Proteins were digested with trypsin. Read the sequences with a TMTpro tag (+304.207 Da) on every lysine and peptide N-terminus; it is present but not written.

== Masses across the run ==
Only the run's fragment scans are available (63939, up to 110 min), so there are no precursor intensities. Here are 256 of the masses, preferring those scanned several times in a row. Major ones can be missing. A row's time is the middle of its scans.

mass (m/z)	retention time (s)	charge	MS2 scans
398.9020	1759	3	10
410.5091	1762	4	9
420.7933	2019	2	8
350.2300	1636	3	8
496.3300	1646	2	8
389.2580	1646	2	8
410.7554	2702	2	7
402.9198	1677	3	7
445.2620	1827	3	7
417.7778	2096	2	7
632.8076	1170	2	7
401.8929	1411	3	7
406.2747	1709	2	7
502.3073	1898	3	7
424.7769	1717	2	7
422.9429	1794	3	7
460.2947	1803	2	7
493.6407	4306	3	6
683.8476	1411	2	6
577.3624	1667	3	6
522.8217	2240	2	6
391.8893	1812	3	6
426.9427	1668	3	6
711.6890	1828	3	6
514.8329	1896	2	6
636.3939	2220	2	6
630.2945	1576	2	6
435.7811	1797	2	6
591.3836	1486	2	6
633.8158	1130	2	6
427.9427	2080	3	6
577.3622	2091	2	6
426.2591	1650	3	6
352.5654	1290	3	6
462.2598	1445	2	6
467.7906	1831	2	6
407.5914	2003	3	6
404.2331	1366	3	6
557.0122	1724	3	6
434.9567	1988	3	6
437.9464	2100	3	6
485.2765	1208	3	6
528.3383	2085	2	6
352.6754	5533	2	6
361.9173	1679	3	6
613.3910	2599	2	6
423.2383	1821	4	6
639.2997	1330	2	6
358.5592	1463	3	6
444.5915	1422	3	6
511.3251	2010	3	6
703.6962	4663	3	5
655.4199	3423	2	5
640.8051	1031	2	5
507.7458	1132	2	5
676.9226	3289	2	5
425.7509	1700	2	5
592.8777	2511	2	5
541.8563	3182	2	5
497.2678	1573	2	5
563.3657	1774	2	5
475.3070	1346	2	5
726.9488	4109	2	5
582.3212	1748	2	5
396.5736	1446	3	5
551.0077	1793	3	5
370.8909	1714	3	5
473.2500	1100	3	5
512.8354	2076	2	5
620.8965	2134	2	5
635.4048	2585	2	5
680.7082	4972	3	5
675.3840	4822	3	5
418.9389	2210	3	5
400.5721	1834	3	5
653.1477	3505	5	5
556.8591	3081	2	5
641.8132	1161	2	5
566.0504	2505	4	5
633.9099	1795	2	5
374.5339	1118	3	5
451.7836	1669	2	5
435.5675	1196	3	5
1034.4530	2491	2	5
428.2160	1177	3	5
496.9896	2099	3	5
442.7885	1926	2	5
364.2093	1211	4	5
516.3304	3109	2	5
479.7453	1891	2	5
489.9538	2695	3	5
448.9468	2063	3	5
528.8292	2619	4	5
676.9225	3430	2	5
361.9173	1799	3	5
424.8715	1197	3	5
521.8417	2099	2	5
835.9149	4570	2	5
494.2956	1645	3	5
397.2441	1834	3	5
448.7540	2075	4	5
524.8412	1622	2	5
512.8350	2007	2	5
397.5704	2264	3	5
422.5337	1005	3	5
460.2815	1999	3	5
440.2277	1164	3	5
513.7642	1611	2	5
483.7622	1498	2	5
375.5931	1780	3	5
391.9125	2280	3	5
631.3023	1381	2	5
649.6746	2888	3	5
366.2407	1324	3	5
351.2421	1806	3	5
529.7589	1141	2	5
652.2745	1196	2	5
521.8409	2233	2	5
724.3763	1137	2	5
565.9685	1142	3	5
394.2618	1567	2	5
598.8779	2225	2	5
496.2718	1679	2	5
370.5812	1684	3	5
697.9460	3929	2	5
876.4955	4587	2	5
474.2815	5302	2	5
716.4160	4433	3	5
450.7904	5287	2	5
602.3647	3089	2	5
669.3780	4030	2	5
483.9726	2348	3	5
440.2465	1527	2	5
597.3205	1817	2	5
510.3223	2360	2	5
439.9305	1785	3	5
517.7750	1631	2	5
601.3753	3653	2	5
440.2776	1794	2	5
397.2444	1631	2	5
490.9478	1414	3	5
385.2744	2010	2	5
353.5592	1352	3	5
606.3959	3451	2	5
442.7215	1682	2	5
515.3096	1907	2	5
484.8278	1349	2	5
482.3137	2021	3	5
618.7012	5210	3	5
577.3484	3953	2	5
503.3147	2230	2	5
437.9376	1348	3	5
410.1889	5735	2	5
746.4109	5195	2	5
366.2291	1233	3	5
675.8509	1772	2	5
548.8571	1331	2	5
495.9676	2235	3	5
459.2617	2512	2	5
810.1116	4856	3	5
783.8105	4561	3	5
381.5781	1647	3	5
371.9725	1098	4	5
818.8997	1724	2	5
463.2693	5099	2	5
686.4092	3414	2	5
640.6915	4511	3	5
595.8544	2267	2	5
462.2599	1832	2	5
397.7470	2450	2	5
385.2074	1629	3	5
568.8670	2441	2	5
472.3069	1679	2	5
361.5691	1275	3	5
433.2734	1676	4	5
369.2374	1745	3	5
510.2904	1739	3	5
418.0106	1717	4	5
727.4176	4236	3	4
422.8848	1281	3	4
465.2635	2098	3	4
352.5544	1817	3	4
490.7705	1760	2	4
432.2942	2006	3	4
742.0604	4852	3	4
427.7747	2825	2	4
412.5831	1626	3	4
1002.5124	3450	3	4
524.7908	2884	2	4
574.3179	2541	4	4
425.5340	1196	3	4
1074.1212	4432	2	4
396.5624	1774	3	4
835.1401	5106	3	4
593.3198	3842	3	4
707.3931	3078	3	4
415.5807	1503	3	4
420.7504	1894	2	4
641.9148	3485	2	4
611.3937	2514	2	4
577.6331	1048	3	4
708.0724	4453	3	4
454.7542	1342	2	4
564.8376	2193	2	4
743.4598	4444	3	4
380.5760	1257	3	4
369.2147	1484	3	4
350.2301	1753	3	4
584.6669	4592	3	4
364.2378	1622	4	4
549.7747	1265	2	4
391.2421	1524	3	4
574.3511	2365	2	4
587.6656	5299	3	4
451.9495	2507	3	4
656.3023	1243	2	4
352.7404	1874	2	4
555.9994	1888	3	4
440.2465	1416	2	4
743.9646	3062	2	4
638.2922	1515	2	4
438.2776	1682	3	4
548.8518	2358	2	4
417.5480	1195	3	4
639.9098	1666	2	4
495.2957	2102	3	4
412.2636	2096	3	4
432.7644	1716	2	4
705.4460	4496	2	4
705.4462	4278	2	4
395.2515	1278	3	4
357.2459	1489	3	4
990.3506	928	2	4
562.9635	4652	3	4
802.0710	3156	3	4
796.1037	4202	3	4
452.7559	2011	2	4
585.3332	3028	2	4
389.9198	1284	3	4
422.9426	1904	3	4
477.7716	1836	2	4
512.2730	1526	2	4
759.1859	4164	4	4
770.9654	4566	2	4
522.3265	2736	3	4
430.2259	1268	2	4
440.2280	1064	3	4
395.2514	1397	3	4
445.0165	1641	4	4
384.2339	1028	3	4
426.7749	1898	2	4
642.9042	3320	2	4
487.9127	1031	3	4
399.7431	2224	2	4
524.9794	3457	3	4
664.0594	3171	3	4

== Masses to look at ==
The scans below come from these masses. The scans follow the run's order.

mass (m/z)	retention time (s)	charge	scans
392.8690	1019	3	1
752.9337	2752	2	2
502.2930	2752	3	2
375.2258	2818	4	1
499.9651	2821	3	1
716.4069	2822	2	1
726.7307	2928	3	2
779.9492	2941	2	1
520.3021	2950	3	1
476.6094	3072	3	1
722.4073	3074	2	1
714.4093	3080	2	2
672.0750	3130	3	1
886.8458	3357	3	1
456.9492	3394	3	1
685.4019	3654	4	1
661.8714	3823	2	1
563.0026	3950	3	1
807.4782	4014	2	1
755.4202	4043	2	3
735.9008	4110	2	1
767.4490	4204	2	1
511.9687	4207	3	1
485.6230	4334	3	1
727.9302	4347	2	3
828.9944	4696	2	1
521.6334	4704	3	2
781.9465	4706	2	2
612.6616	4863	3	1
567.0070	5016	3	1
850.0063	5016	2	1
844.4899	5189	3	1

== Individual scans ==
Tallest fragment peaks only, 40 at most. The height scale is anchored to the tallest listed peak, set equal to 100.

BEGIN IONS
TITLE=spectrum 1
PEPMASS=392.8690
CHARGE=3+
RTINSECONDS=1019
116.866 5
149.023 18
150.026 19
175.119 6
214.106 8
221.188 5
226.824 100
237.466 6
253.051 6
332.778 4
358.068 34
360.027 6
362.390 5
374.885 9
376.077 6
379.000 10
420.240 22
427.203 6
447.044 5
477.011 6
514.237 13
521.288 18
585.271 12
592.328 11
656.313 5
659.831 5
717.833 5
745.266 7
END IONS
Ion assignments: 175.119 (y1) | 427.203 (y3) | 214.106 (y3^2+) | 514.237 (y4) | 585.271 (y5) | 656.313 (y6) | 420.240 (b1) | 521.288 (b2) | 592.328 (b3)
Likeliest peptide: DTAASHDR
Certainty: 0.99
Not ruled out: n/a

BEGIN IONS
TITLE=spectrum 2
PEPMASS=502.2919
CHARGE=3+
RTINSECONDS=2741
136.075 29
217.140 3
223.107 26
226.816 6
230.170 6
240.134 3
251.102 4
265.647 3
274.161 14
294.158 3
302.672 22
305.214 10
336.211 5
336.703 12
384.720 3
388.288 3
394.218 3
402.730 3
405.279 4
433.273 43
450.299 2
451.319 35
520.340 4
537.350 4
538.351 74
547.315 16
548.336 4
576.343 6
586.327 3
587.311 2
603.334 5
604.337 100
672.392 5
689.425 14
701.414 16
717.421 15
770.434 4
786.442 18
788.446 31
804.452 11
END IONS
Ion assignments: 451.319 (y1) | 538.351 (y2) | 701.414 (y3) | 788.446 (y4) | 433.273 (b1) | 547.315 (b2) | 604.337 (b3) | 717.421 (b4) | 804.452 (b5) | 520.340 (y2-H2O) | 770.434 (y4-H2O) | 586.327 (b3-H2O) | 587.311 (b3-NH3) | 786.442 (b5-H2O) | 405.279 (a1) | 576.343 (a3) | 689.425 (a4) | 223.107 (int. SY-CO) | 251.102 (int. SY) | 136.075 (immonium Y) | 305.214 (cleaved tag)
Likeliest peptide: QNGISYSK
Certainty: 0.99
Not ruled out: n/a

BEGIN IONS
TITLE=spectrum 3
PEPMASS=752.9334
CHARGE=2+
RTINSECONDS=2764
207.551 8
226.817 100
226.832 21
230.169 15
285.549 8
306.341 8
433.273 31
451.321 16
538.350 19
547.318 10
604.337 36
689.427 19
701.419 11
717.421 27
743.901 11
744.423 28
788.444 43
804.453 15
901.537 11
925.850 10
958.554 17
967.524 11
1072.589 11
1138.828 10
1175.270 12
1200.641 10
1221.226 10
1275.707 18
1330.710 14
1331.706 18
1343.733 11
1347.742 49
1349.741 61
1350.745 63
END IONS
Same neutral mass as scan 2, in a different charge state and at about the same time. Recurring here: that scan's b2, b3, b4, b5, y1, y2, y3 and y4.
Ion assignments: 451.321 (y1) | 538.350 (y2) | 701.419 (y3) | 788.444 (y4) | 901.537 (y5) | 958.554 (y6) | 1072.589 (y7) | 433.273 (b1) | 547.318 (b2) | 604.337 (b3) | 717.421 (b4) | 804.453 (b5) | 967.524 (b6) | 689.427 (a4) | 744.423 (precursor-NH3^2+)
Likeliest peptide: QNGISYSK
Certainty: 0.99
Not ruled out: n/a

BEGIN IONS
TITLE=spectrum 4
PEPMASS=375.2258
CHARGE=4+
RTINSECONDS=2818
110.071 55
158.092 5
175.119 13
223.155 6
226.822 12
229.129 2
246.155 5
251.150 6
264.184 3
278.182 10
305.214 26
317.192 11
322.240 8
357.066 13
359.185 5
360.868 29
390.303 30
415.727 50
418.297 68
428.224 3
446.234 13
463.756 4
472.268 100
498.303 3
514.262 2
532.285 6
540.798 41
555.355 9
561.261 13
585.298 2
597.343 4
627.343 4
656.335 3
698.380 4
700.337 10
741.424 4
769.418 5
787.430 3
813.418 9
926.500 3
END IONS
Ion assignments: 175.119 (y1) | 246.155 (y2) | 317.192 (y3) | 446.234 (y4) | 561.261 (y5) | 359.185 (y6^2+) | 415.727 (y7^2+) | 472.268 (y8^2+) | 540.798 (y9^2+) | 360.868 (y9^3+) | 418.297 (b1) | 555.355 (b2) | 278.182 (b2^2+) | 158.092 (y1-NH3) | 229.129 (y2-NH3) | 428.224 (y4-H2O) | 700.337 (y6-NH3) | 813.418 (y7-NH3) | 926.500 (y8-NH3) | 463.756 (y8-NH3^2+) | 532.285 (y9-NH3^2+) | 390.303 (a1) | 223.155 (int. HL-CO) | 251.150 (int. HL) | 498.303 (int. LLRD) | 514.262 (int. LRDE) | 110.071 (immonium H) | 305.214 (cleaved tag)
Likeliest peptide: IHLLRDEAAR
Certainty: 0.99
Not ruled out: n/a

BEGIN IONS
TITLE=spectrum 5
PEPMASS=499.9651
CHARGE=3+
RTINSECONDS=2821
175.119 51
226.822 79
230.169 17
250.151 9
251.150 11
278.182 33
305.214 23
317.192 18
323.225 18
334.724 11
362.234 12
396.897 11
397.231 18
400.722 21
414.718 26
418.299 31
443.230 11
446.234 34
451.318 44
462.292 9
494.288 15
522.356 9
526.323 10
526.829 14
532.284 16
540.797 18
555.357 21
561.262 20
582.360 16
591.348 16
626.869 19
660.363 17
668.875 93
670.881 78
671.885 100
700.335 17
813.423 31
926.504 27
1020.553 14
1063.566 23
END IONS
Same neutral mass as scan 4, in a different charge state and at about the same time. Recurring here: that scan's b1, b2, b2^2+, y1, y3, y4, y5 and y9^2+.
Ion assignments: 175.119 (y1) | 317.192 (y3) | 446.234 (y4) | 561.262 (y5) | 540.797 (y9^2+) | 418.299 (b1) | 555.357 (b2) | 278.182 (b2^2+) | 334.724 (b3^2+) | 526.829 (b6^2+) | 591.348 (b7^2+) | 626.869 (b8^2+) | 700.335 (y6-NH3) | 813.423 (y7-NH3) | 926.504 (y8-NH3) | 1063.566 (y9-NH3) | 532.284 (y9-NH3^2+) | 494.288 (precursor-NH3^3+) | 305.214 (cleaved tag)
Likeliest peptide: IHLLRDEAAR
Certainty: 0.99
Not ruled out: n/a

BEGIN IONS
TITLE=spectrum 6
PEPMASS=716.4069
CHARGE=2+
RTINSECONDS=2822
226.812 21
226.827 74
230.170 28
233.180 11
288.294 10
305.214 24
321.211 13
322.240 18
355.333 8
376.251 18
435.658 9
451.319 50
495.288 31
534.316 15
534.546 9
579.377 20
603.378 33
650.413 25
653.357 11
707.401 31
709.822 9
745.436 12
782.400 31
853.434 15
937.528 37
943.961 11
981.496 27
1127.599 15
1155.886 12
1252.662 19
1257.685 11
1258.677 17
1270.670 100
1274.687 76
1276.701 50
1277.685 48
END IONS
Ion assignments: 451.319 (y1) | 579.377 (y2) | 650.413 (y3) | 937.528 (y6) | 495.288 (b1) | 653.357 (b3) | 782.400 (b4) | 853.434 (b5) | 981.496 (b6) | 707.401 (precursor-H2O^2+) | 305.214 (cleaved tag)
Likeliest peptide: W[+3.9949]GTEAQK
Certainty: 0.90
Not ruled out: n/a

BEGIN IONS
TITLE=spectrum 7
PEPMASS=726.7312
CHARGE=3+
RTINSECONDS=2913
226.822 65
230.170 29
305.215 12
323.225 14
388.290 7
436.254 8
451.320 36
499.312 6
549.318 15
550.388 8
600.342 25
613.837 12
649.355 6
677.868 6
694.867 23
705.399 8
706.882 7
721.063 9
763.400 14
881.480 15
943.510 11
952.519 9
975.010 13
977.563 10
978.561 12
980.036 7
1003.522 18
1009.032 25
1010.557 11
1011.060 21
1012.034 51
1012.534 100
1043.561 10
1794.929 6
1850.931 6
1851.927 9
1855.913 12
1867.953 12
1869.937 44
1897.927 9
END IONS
Ion assignments: no assignments
Likeliest peptide: not identified

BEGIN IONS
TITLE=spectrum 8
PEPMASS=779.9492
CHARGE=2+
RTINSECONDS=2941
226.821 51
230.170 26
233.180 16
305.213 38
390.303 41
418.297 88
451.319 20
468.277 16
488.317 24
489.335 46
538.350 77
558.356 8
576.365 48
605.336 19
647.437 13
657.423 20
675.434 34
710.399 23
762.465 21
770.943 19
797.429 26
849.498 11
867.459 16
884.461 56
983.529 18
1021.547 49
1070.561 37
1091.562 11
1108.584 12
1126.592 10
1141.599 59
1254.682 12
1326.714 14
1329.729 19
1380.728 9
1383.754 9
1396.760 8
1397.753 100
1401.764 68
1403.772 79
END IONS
Ion assignments: 451.319 (y1) | 538.350 (y2) | 710.399 (y4) | 797.429 (y5) | 884.461 (y6) | 983.529 (y7) | 1070.561 (y8) | 1141.599 (y9) | 418.297 (b1) | 489.335 (b2) | 576.365 (b3) | 675.434 (b4) | 762.465 (b5) | 849.498 (b6) | 1021.547 (b8) | 1108.584 (b9) | 558.356 (b3-H2O) | 657.423 (b4-H2O) | 390.303 (a1) | 647.437 (a4) | 770.943 (precursor-H2O^2+) | 305.213 (cleaved tag)
Likeliest peptide: IASVSSGDSK
Certainty: 0.99
Not ruled out: n/a

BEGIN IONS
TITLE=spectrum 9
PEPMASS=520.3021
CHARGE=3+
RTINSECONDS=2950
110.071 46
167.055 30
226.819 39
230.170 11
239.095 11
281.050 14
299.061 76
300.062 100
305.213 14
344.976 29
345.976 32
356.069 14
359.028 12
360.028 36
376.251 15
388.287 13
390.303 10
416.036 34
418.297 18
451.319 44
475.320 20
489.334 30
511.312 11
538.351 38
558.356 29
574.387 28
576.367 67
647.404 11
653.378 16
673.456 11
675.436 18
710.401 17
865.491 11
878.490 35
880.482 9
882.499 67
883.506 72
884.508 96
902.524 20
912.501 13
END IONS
The same neutral mass as scan 8, at another charge and at about the same time. Shared peaks include that scan's b1, b2, b3, b4, y1, y2 and y4.
Ion assignments: 451.319 (y1) | 538.351 (y2) | 653.378 (y3) | 710.401 (y4) | 418.297 (b1) | 489.334 (b2) | 576.367 (b3) | 675.436 (b4) | 558.356 (b3-H2O) | 390.303 (a1) | 305.213 (cleaved tag)
Likeliest peptide: IASVSSGDSK
Certainty: 0.99
Not ruled out: n/a

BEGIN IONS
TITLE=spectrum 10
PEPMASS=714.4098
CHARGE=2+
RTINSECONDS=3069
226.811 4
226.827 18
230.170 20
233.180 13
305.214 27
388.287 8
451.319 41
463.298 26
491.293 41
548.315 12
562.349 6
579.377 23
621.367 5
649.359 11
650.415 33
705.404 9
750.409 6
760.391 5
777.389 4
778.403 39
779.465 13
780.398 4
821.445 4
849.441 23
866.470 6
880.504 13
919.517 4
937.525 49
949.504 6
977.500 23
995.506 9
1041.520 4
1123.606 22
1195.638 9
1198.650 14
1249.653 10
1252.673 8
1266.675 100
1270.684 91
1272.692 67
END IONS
Against scan 6, this peptide measures about 3.99 Da lighter. Shared peaks include that scan's y1, y2, y3 and y6. Moved by the same mass: scan 6's b1 to 491.293, b3 to 649.359, b4 to 778.403, b5 to 849.441, b6 to 977.500.
Ion assignments: 451.319 (y1) | 579.377 (y2) | 650.415 (y3) | 880.504 (y5) | 937.525 (y6) | 491.293 (b1) | 548.315 (b2) | 649.359 (b3) | 778.403 (b4) | 849.441 (b5) | 977.500 (b6) | 562.349 (y2-NH3) | 919.517 (y6-H2O) | 760.391 (b4-H2O) | 463.298 (a1) | 621.367 (a3) | 750.409 (a4) | 821.445 (a5) | 949.504 (a6) | 705.404 (precursor-H2O^2+) | 305.214 (cleaved tag)
Likeliest peptide: WGTEAQK
Certainty: 0.99
Not ruled out: n/a

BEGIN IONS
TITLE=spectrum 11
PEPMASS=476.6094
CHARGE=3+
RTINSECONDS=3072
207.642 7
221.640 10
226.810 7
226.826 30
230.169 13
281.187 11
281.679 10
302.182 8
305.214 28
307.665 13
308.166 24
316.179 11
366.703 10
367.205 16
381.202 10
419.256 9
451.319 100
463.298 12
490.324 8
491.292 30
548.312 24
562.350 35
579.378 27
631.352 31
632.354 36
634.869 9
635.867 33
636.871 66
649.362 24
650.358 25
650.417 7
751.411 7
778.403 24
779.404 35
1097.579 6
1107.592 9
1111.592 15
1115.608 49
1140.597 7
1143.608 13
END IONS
The same neutral mass as scan 10, in a different charge state and at about the same time. Recurring here: that scan's b1, b2, b3, b4, y1, y2 and y3.
Ion assignments: 451.319 (y1) | 579.378 (y2) | 650.417 (y3) | 491.292 (b1) | 548.312 (b2) | 649.362 (b3) | 778.403 (b4) | 562.350 (y2-NH3) | 281.679 (y2-NH3^2+) | 631.352 (b3-H2O) | 463.298 (a1) | 305.214 (cleaved tag)
Likeliest peptide: WGTEAQK
Certainty: 0.99
Not ruled out: n/a

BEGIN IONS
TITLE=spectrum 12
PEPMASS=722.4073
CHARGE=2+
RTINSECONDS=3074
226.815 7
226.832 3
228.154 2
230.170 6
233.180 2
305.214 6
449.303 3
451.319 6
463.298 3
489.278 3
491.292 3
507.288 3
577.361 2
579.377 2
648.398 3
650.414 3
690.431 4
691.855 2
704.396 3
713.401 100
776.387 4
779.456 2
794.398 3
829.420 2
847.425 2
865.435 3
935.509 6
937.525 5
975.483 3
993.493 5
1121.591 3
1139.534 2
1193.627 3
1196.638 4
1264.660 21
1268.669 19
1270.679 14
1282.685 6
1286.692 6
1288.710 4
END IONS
Against scan 11, the neutral mass is about 15.99 Da heavier. Recurring here: scan 11's y1, y2 and y3. Moved by the same mass: that scan's b1 to 507.288, b4 to 794.398.
Ion assignments: 451.319 (y1) | 579.377 (y2) | 650.414 (y3) | 779.456 (y4) | 937.525 (y6) | 507.288 (b1) | 794.398 (b4) | 865.435 (b5) | 993.493 (b6) | 776.387 (b4-H2O) | 847.425 (b5-H2O) | 975.483 (b6-H2O) | 713.401 (precursor-H2O^2+) | 305.214 (cleaved tag)
Likeliest peptide: W[+15.9949]GTEAQK
Certainty: 0.90
Not ruled out: n/a

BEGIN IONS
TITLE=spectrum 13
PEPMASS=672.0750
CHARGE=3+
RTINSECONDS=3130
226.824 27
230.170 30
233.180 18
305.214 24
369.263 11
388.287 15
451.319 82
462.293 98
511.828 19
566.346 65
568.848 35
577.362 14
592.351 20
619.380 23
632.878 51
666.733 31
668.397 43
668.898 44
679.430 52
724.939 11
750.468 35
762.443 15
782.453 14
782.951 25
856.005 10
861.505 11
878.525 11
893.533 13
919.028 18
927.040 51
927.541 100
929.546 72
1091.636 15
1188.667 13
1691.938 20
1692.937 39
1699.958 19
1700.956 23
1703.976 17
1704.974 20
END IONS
Ion assignments: 451.319 (y1) | 566.346 (y2) | 679.430 (y3) | 750.468 (y4) | 878.525 (y5) | 1091.636 (y7) | 369.263 (b1^2+) | 462.293 (b3^2+) | 511.828 (b4^2+) | 568.848 (b5^2+) | 632.878 (b6^2+) | 668.397 (b7^2+) | 724.939 (b8^2+) | 782.453 (b9^2+) | 861.505 (y5-NH3) | 305.214 (cleaved tag) | 668.898 (b7^2+ 13C) | 782.951 (b9^2+ 13C)
Likeliest peptide: KADVNQALDK
Certainty: 0.99
Not ruled out: n/a

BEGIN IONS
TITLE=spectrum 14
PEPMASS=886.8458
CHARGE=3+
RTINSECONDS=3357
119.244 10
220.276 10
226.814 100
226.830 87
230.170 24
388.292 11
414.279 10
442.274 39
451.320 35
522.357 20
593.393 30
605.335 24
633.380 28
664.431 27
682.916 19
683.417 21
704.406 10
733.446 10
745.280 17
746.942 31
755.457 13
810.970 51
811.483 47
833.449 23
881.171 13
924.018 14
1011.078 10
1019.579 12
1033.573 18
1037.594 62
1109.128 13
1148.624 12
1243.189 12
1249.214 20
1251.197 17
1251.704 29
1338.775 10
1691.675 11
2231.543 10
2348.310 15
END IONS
Ion assignments: 451.320 (y1) | 522.357 (y2) | 593.393 (y3) | 664.431 (y4) | 1037.594 (y7) | 442.274 (b1) | 605.335 (b2) | 704.406 (b3) | 833.449 (b4) | 633.380 (b5^2+) | 682.916 (b6^2+) | 746.942 (b7^2+) | 810.970 (b8^2+) | 924.018 (b10^2+) | 1019.579 (y7-H2O) | 1148.624 (y8-NH3) | 414.279 (a1) | 683.417 (b6^2+ 13C)
Likeliest peptide: HYVEKVQQPEFAAAK picked at isotope +1
Certainty: 0.99
Not ruled out: n/a

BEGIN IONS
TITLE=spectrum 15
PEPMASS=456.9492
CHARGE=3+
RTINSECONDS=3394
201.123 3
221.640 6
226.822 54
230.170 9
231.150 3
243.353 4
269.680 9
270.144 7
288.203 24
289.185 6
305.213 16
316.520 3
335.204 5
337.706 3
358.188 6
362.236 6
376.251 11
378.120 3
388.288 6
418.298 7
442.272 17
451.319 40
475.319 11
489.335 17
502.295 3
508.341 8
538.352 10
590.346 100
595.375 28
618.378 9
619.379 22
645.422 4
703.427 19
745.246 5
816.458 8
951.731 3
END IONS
Ion assignments: 451.319 (y1) | 538.352 (y2) | 269.680 (y2^2+) | 595.375 (y3) | 362.236 (b1) | 475.319 (b2) | 590.346 (b3) | 703.427 (b4) | 289.185 (y3-H2O^2+) | 305.213 (cleaved tag)
Likeliest peptide: GIDIAGSK
Certainty: 0.95
Not ruled out: n/a

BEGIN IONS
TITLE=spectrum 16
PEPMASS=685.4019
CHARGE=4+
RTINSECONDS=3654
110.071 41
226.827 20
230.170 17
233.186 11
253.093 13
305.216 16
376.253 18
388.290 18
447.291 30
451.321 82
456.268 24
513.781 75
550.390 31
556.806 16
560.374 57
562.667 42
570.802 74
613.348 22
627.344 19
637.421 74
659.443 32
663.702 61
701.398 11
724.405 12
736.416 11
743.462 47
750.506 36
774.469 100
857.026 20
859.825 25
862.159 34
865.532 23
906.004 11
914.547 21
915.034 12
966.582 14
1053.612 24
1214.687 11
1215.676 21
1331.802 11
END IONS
Ion assignments: 451.321 (y1) | 550.390 (y2) | 637.421 (y3) | 750.506 (y4) | 865.532 (y5) | 966.582 (y6) | 1053.612 (y7) | 743.462 (y8^2+) | 857.026 (y10^2+) | 914.547 (y11^2+) | 376.253 (b1) | 447.291 (b2) | 560.374 (b3) | 659.443 (b4) | 774.469 (b5) | 456.268 (b6^2+) | 513.781 (b7^2+) | 570.802 (b8^2+) | 627.344 (b9^2+) | 562.667 (b10^3+) | 663.702 (b13^3+) | 701.398 (b14^3+) | 253.093 (int. DH) | 736.416 (int. KSTD) | 110.071 (immonium H) | 305.216 (cleaved tag)
Likeliest peptide: AALVDHDNIKSTDISVK
Certainty: 0.99
Not ruled out: n/a

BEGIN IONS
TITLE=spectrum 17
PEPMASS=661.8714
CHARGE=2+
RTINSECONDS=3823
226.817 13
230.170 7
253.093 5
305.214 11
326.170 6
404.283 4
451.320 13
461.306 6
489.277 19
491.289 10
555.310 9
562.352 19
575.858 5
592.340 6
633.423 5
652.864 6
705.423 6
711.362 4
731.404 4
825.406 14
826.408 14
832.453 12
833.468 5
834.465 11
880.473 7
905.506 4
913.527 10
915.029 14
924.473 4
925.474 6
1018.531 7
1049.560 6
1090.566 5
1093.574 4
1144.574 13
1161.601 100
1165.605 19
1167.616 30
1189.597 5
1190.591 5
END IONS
Ion assignments: 489.277 (y5) | 731.404 (y7) | 832.453 (y8) | 491.289 (b1) | 592.340 (b2) | 705.423 (b3) | 834.465 (b4) | 905.506 (b5) | 1049.560 (b7) | 652.864 (precursor-H2O^2+) | 305.214 (cleaved tag)
Likeliest peptide: WTLEASGVR
Certainty: 0.99
Not ruled out: n/a

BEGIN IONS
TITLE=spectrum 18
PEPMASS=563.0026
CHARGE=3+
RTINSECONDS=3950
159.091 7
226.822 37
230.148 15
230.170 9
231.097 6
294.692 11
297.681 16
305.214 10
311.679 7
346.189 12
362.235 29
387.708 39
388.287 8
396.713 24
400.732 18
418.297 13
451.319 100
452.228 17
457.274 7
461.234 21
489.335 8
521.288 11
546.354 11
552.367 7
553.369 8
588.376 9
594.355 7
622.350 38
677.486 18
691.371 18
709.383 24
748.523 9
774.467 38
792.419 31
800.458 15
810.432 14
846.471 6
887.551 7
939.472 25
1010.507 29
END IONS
Ion assignments: 451.319 (y1) | 677.486 (y3) | 748.523 (y4) | 362.235 (b1) | 622.350 (b3) | 709.383 (b4) | 810.432 (b5) | 939.472 (b6) | 1010.507 (b7) | 691.371 (b4-H2O) | 792.419 (b5-H2O) | 594.355 (a3) | 231.097 (int. TE) | 305.214 (cleaved tag)
Likeliest peptide: GPYSTEAILK
Certainty: 0.99
Not ruled out: n/a

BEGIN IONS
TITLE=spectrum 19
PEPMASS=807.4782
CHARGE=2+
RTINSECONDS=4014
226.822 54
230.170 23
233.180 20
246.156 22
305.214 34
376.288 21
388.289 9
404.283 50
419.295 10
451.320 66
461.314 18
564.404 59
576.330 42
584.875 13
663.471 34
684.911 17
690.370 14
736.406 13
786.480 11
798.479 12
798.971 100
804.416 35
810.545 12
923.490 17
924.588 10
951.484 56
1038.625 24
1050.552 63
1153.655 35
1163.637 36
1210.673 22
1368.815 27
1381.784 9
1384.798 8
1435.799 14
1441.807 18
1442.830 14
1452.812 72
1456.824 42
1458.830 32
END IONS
Ion assignments: 451.320 (y1) | 564.404 (y2) | 663.471 (y3) | 810.545 (y4) | 924.588 (y5) | 1038.625 (y6) | 1153.655 (y7) | 1210.673 (y8) | 404.283 (b1) | 576.330 (b3) | 690.370 (b4) | 804.416 (b5) | 951.484 (b6) | 1050.552 (b7) | 1163.637 (b8) | 376.288 (a1) | 923.490 (a6) | 798.479 (precursor-H2O^2+) | 798.971 (precursor-NH3^2+) | 305.214 (cleaved tag)
Likeliest peptide: VGDNNFVIK
Certainty: 0.99
Not ruled out: n/a

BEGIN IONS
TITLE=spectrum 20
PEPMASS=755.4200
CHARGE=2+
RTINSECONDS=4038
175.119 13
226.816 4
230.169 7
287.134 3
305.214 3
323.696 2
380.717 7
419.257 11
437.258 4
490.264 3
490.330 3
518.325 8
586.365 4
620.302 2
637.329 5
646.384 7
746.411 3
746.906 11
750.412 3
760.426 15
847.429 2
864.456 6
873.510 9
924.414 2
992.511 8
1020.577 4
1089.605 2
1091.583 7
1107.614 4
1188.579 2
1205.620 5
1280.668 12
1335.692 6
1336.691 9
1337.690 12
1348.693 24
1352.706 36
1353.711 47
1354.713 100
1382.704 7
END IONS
Ion assignments: 175.119 (y1) | 490.264 (y4) | 637.329 (y5) | 750.412 (y6) | 864.456 (y7) | 992.511 (y8) | 1091.583 (y9) | 419.257 (b1) | 518.325 (b2) | 646.384 (b3) | 760.426 (b4) | 873.510 (b5) | 1020.577 (b6) | 1107.614 (b7) | 287.134 (y2-NH3) | 620.302 (y5-NH3) | 847.429 (y7-NH3) | 1089.605 (b7-H2O) | 490.330 (a2) | 746.411 (precursor-H2O^2+) | 746.906 (precursor-NH3^2+) | 305.214 (cleaved tag)
Likeliest peptide: NVQNIFSVER
Certainty: 0.99
Not ruled out: n/a

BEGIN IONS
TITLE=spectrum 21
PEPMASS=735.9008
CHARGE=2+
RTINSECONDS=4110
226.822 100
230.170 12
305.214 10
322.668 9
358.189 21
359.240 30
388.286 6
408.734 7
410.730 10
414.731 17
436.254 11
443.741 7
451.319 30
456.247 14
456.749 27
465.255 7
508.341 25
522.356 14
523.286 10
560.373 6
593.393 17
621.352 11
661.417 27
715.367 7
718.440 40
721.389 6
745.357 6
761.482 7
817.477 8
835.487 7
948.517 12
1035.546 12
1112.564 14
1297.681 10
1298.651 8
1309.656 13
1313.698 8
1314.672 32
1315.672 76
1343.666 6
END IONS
Ion assignments: 359.240 (y3) | 948.517 (y8) | 1035.546 (y9) | 436.254 (b1) | 523.286 (b2) | 721.389 (b4) | 1112.564 (b7) | 305.214 (cleaved tag)
Likeliest peptide: MSPTIYDIAR
Certainty: 0.90
Not ruled out: n/a

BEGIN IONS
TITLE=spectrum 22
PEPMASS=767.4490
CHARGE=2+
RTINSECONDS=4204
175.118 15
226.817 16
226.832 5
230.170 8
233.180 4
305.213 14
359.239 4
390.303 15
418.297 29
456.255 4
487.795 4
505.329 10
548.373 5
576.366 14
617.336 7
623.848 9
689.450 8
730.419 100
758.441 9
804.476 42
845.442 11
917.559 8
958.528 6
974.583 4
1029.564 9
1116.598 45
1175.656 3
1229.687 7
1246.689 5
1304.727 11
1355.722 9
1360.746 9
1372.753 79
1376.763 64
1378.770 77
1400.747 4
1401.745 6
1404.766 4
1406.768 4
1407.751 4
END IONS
Ion assignments: 175.118 (y1) | 359.239 (y3) | 617.336 (y6) | 730.419 (y7) | 845.442 (y8) | 958.528 (y9) | 1029.564 (y10) | 1116.598 (y11) | 418.297 (b1) | 505.329 (b2) | 576.366 (b3) | 689.450 (b4) | 804.476 (b5) | 917.559 (b6) | 974.583 (b7) | 1175.656 (b9) | 1246.689 (b10) | 456.255 (y4-NH3) | 390.303 (a1) | 548.373 (a3) | 758.441 (precursor-H2O^2+) | 305.213 (cleaved tag)
Likeliest peptide: ISAIDIGSNAIR
Certainty: 0.80
Not ruled out: LSAIDIGSNAIR (0.20)
The sequence fits with Ile and with Leu.

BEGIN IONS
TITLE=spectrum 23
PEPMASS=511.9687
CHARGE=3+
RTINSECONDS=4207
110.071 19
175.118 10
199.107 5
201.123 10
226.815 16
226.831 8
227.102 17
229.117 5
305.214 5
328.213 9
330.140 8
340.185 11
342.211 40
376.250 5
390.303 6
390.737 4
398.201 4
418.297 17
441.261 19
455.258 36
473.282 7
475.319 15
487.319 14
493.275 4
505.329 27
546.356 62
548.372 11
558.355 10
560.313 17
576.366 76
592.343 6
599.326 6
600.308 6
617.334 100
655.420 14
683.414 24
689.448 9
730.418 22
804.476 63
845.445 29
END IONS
Ion assignments: 175.118 (y1) | 473.282 (y4) | 560.313 (y5) | 617.334 (y6) | 730.418 (y7) | 845.445 (y8) | 418.297 (b1) | 505.329 (b2) | 576.366 (b3) | 689.448 (b4) | 804.476 (b5) | 342.211 (y3-NH3) | 599.326 (y6-H2O) | 600.308 (y6-NH3) | 487.319 (b2-H2O) | 558.355 (b3-H2O) | 390.303 (a1) | 548.372 (a3) | 201.123 (int. ID-CO) | 229.117 (int. ID) | 330.140 (int. GSNA) | 305.214 (cleaved tag)
Likeliest peptide: ISAIDIGSNAIR
Certainty: 0.80
Not ruled out: LSAIDIGSNAIR (0.20)
The sequence fits with Ile and with Leu.

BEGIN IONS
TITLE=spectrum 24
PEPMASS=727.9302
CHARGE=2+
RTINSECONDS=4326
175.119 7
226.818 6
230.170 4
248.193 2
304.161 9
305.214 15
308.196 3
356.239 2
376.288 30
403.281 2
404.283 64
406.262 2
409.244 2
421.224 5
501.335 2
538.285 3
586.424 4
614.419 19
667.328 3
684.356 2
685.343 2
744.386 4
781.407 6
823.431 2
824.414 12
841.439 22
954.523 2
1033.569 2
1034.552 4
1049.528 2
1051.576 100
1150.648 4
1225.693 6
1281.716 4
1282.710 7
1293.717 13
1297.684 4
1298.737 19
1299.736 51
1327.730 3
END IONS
Ion assignments: 175.119 (y1) | 304.161 (y2) | 744.386 (y6) | 841.439 (y7) | 421.224 (y7^2+) | 954.523 (y8) | 1051.576 (y9) | 404.283 (b1) | 501.335 (b2) | 614.419 (b3) | 823.431 (y7-H2O) | 824.414 (y7-NH3) | 1033.569 (y9-H2O) | 1034.552 (y9-NH3) | 376.288 (a1) | 586.424 (a3) | 308.196 (int. PLP) | 409.244 (int. PPLT) | 538.285 (int. PPLTE) | 667.328 (int. PPLTEE) | 305.214 (cleaved tag)
Likeliest peptide: VPLPPLTEER
Certainty: 0.99
Not ruled out: n/a

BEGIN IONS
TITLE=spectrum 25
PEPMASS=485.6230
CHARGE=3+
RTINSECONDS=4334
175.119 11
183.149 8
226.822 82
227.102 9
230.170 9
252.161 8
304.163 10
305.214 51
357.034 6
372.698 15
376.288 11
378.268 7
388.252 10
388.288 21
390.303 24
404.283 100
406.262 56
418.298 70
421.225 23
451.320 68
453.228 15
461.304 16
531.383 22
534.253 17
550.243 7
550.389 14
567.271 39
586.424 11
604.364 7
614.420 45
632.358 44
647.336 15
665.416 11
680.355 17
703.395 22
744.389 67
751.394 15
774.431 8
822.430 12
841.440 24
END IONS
Same neutral mass as scan 24, at another charge and at about the same time. The peaks in common include scan 24's b1, b3, y1, y2, y6, y7 and y7^2+.
Ion assignments: 175.119 (y1) | 304.163 (y2) | 534.253 (y4) | 647.336 (y5) | 744.389 (y6) | 372.698 (y6^2+) | 841.440 (y7) | 421.225 (y7^2+) | 404.283 (b1) | 614.420 (b3) | 376.288 (a1) | 586.424 (a3) | 305.214 (cleaved tag)
Likeliest peptide: VPLPPLTEER
Certainty: 0.99
Not ruled out: n/a

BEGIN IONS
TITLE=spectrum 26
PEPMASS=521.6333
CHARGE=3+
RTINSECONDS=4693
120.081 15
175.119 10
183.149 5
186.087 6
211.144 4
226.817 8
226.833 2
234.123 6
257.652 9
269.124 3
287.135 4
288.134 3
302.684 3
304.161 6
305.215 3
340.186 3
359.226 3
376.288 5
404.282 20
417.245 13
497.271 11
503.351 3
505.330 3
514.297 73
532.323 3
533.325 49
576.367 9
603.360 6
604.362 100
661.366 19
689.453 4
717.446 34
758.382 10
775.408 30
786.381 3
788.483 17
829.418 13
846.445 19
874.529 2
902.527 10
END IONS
Ion assignments: 175.119 (y1) | 304.161 (y2) | 417.245 (y3) | 514.297 (y4) | 257.652 (y4^2+) | 661.366 (y5) | 775.408 (y6) | 846.445 (y7) | 404.282 (b1) | 533.325 (b2) | 604.362 (b3) | 717.446 (b4) | 788.483 (b5) | 902.527 (b6) | 287.135 (y2-NH3) | 497.271 (y4-NH3) | 758.382 (y6-NH3) | 829.418 (y7-NH3) | 376.288 (a1) | 505.330 (a2) | 576.367 (a3) | 689.453 (a4) | 874.529 (a6) | 183.149 (int. PI-CO) | 186.087 (int. AN) | 211.144 (int. PI) | 340.186 (int. PIE) | 120.081 (immonium F) | 305.215 (cleaved tag)
Likeliest peptide: VEALANFPIER
Certainty: 0.99
Not ruled out: n/a

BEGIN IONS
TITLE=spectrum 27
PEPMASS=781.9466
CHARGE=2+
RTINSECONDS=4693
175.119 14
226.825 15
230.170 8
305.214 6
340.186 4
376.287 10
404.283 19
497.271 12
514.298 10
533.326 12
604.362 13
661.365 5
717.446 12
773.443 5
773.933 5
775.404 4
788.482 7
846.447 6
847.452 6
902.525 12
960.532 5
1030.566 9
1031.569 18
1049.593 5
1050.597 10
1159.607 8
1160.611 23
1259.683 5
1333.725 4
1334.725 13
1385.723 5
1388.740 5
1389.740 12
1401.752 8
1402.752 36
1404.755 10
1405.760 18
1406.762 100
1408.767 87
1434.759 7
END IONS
Same neutral mass as scan 26, in a different charge state and at about the same time. Shared peaks include scan 26's b4, b5, b6, y1, y4, y5, y6 and y7.
Ion assignments: 175.119 (y1) | 514.298 (y4) | 661.365 (y5) | 775.404 (y6) | 846.447 (y7) | 1030.566 (y9) | 1159.607 (y10) | 404.283 (b1) | 533.326 (b2) | 604.362 (b3) | 717.446 (b4) | 788.482 (b5) | 902.525 (b6) | 1049.593 (b7) | 497.271 (y4-NH3) | 376.287 (a1) | 340.186 (int. PIE) | 305.214 (cleaved tag)
Likeliest peptide: VEALANFPIER
Certainty: 0.99
Not ruled out: n/a

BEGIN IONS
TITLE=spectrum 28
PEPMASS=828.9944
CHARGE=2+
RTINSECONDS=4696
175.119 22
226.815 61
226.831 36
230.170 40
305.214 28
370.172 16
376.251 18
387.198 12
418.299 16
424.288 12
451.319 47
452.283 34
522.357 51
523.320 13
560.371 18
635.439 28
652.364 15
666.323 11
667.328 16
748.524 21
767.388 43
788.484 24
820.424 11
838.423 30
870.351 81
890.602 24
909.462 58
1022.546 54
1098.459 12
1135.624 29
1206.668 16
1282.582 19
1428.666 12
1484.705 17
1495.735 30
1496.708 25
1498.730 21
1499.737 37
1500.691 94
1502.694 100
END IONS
Ion assignments: 451.319 (y1) | 522.357 (y2) | 635.439 (y3) | 748.524 (y4) | 890.602 (y6) | 452.283 (b1) | 523.320 (b2) | 652.364 (b3) | 767.388 (b4) | 838.423 (b5) | 909.462 (b6) | 1022.546 (b7) | 1135.624 (b8) | 1206.668 (b9) | 424.288 (a1) | 305.214 (cleaved tag)
Likeliest peptide: FAEDAALLAK
Certainty: 0.99
Not ruled out: n/a

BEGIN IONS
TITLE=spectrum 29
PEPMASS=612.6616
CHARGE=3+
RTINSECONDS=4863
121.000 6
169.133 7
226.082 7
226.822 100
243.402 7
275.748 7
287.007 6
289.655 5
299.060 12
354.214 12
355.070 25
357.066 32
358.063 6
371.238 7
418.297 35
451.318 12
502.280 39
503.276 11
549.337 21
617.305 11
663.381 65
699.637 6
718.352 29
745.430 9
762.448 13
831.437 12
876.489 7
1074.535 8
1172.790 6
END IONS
Ion assignments: 371.238 (y3) | 502.280 (y4) | 617.305 (y5) | 718.352 (y6) | 831.437 (y7) | 418.297 (b1) | 549.337 (b2) | 663.381 (b3) | 762.448 (b4) | 876.489 (b5) | 354.214 (y3-NH3)
Likeliest peptide: LMNVNELTDMPVR
Certainty: 0.99
Not ruled out: n/a

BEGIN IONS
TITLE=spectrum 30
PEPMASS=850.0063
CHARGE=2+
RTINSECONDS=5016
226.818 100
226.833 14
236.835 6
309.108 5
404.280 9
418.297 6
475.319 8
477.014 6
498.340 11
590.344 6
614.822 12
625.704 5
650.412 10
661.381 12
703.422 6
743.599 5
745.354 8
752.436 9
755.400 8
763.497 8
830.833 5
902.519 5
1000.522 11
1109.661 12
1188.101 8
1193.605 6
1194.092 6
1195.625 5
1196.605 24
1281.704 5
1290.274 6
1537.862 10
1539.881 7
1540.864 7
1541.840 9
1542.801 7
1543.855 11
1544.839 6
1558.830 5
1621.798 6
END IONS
Ion assignments: 498.340 (y4) | 1109.661 (y9) | 1281.704 (y11) | 418.297 (b1) | 475.319 (b2) | 590.344 (b3) | 703.422 (b4)
Likeliest peptide: LGDIIQQEPLLR
Certainty: 0.75
Not ruled out: n/a

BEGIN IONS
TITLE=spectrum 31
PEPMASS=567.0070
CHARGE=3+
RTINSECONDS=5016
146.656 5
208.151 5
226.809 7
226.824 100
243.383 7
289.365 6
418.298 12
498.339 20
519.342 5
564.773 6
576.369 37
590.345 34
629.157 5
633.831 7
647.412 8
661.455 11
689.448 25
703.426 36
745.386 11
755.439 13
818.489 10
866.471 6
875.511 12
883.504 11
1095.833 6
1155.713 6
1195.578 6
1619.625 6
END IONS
Ion assignments: 498.339 (y4) | 755.439 (y6) | 883.504 (y7) | 418.298 (b1) | 590.345 (b3) | 703.426 (b4) | 866.471 (y7-NH3)
Likeliest peptide: LGDIIQQEPLLR
Certainty: 0.98
Not ruled out: n/a

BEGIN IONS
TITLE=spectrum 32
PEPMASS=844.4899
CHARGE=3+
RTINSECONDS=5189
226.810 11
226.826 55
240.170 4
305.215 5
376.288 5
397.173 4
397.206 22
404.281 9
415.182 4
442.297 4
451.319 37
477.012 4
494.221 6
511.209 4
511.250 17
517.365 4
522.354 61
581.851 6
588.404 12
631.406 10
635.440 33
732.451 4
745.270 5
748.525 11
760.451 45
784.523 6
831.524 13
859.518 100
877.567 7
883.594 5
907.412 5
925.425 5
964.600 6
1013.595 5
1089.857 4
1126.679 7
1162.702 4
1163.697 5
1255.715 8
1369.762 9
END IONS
Ion assignments: 451.319 (y1) | 522.354 (y2) | 635.440 (y3) | 748.525 (y4) | 877.567 (y5) | 964.600 (y6) | 1162.702 (y8) | 581.851 (y8^2+) | 404.281 (b1) | 517.365 (b2) | 631.406 (b3) | 760.451 (b4) | 859.518 (b5) | 1013.595 (b7) | 1126.679 (b8) | 1255.715 (b9) | 1369.762 (b10) | 376.288 (a1) | 732.451 (a4) | 831.524 (a5) | 397.206 (int. PGLE) | 415.182 (int. PTSE) | 511.250 (int. PGLEN) | 305.215 (cleaved tag) | 1163.697 (y8 13C)
Likeliest peptide: VLNEVPGLENPTSELLAK
Certainty: 0.99
Not ruled out: n/a

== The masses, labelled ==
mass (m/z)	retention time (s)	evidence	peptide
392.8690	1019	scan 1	DTAASHDR
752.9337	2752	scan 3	QNGISYSK
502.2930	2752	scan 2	QNGISYSK
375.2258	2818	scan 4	IHLLRDEAAR
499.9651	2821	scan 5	IHLLRDEAAR
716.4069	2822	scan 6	W[+3.9949]GTEAQK
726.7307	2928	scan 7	unlabelled
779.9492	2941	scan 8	IASVSSGDSK
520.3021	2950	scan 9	IASVSSGDSK
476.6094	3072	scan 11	WGTEAQK
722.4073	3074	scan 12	W[+15.9949]GTEAQK
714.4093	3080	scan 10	WGTEAQK
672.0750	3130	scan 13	KADVNQALDK
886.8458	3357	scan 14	HYVEKVQQPEFAAAK picked at isotope +1
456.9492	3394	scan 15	GIDIAGSK
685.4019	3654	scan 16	AALVDHDNIKSTDISVK
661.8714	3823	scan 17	WTLEASGVR
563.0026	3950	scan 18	GPYSTEAILK
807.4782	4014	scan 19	VGDNNFVIK
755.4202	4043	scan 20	NVQNIFSVER
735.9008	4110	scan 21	MSPTIYDIAR
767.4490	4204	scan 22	ISAIDIGSNAIR (I or L uncertain)
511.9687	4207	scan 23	ISAIDIGSNAIR (I or L uncertain)
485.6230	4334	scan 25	VPLPPLTEER
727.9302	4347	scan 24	VPLPPLTEER
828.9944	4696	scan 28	FAEDAALLAK
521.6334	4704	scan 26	VEALANFPIER
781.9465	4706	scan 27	VEALANFPIER
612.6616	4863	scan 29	LMNVNELTDMPVR
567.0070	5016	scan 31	LGDIIQQEPLLR
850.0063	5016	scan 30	LGDIIQQEPLLR (uncertain)
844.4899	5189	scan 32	VLNEVPGLENPTSELLAK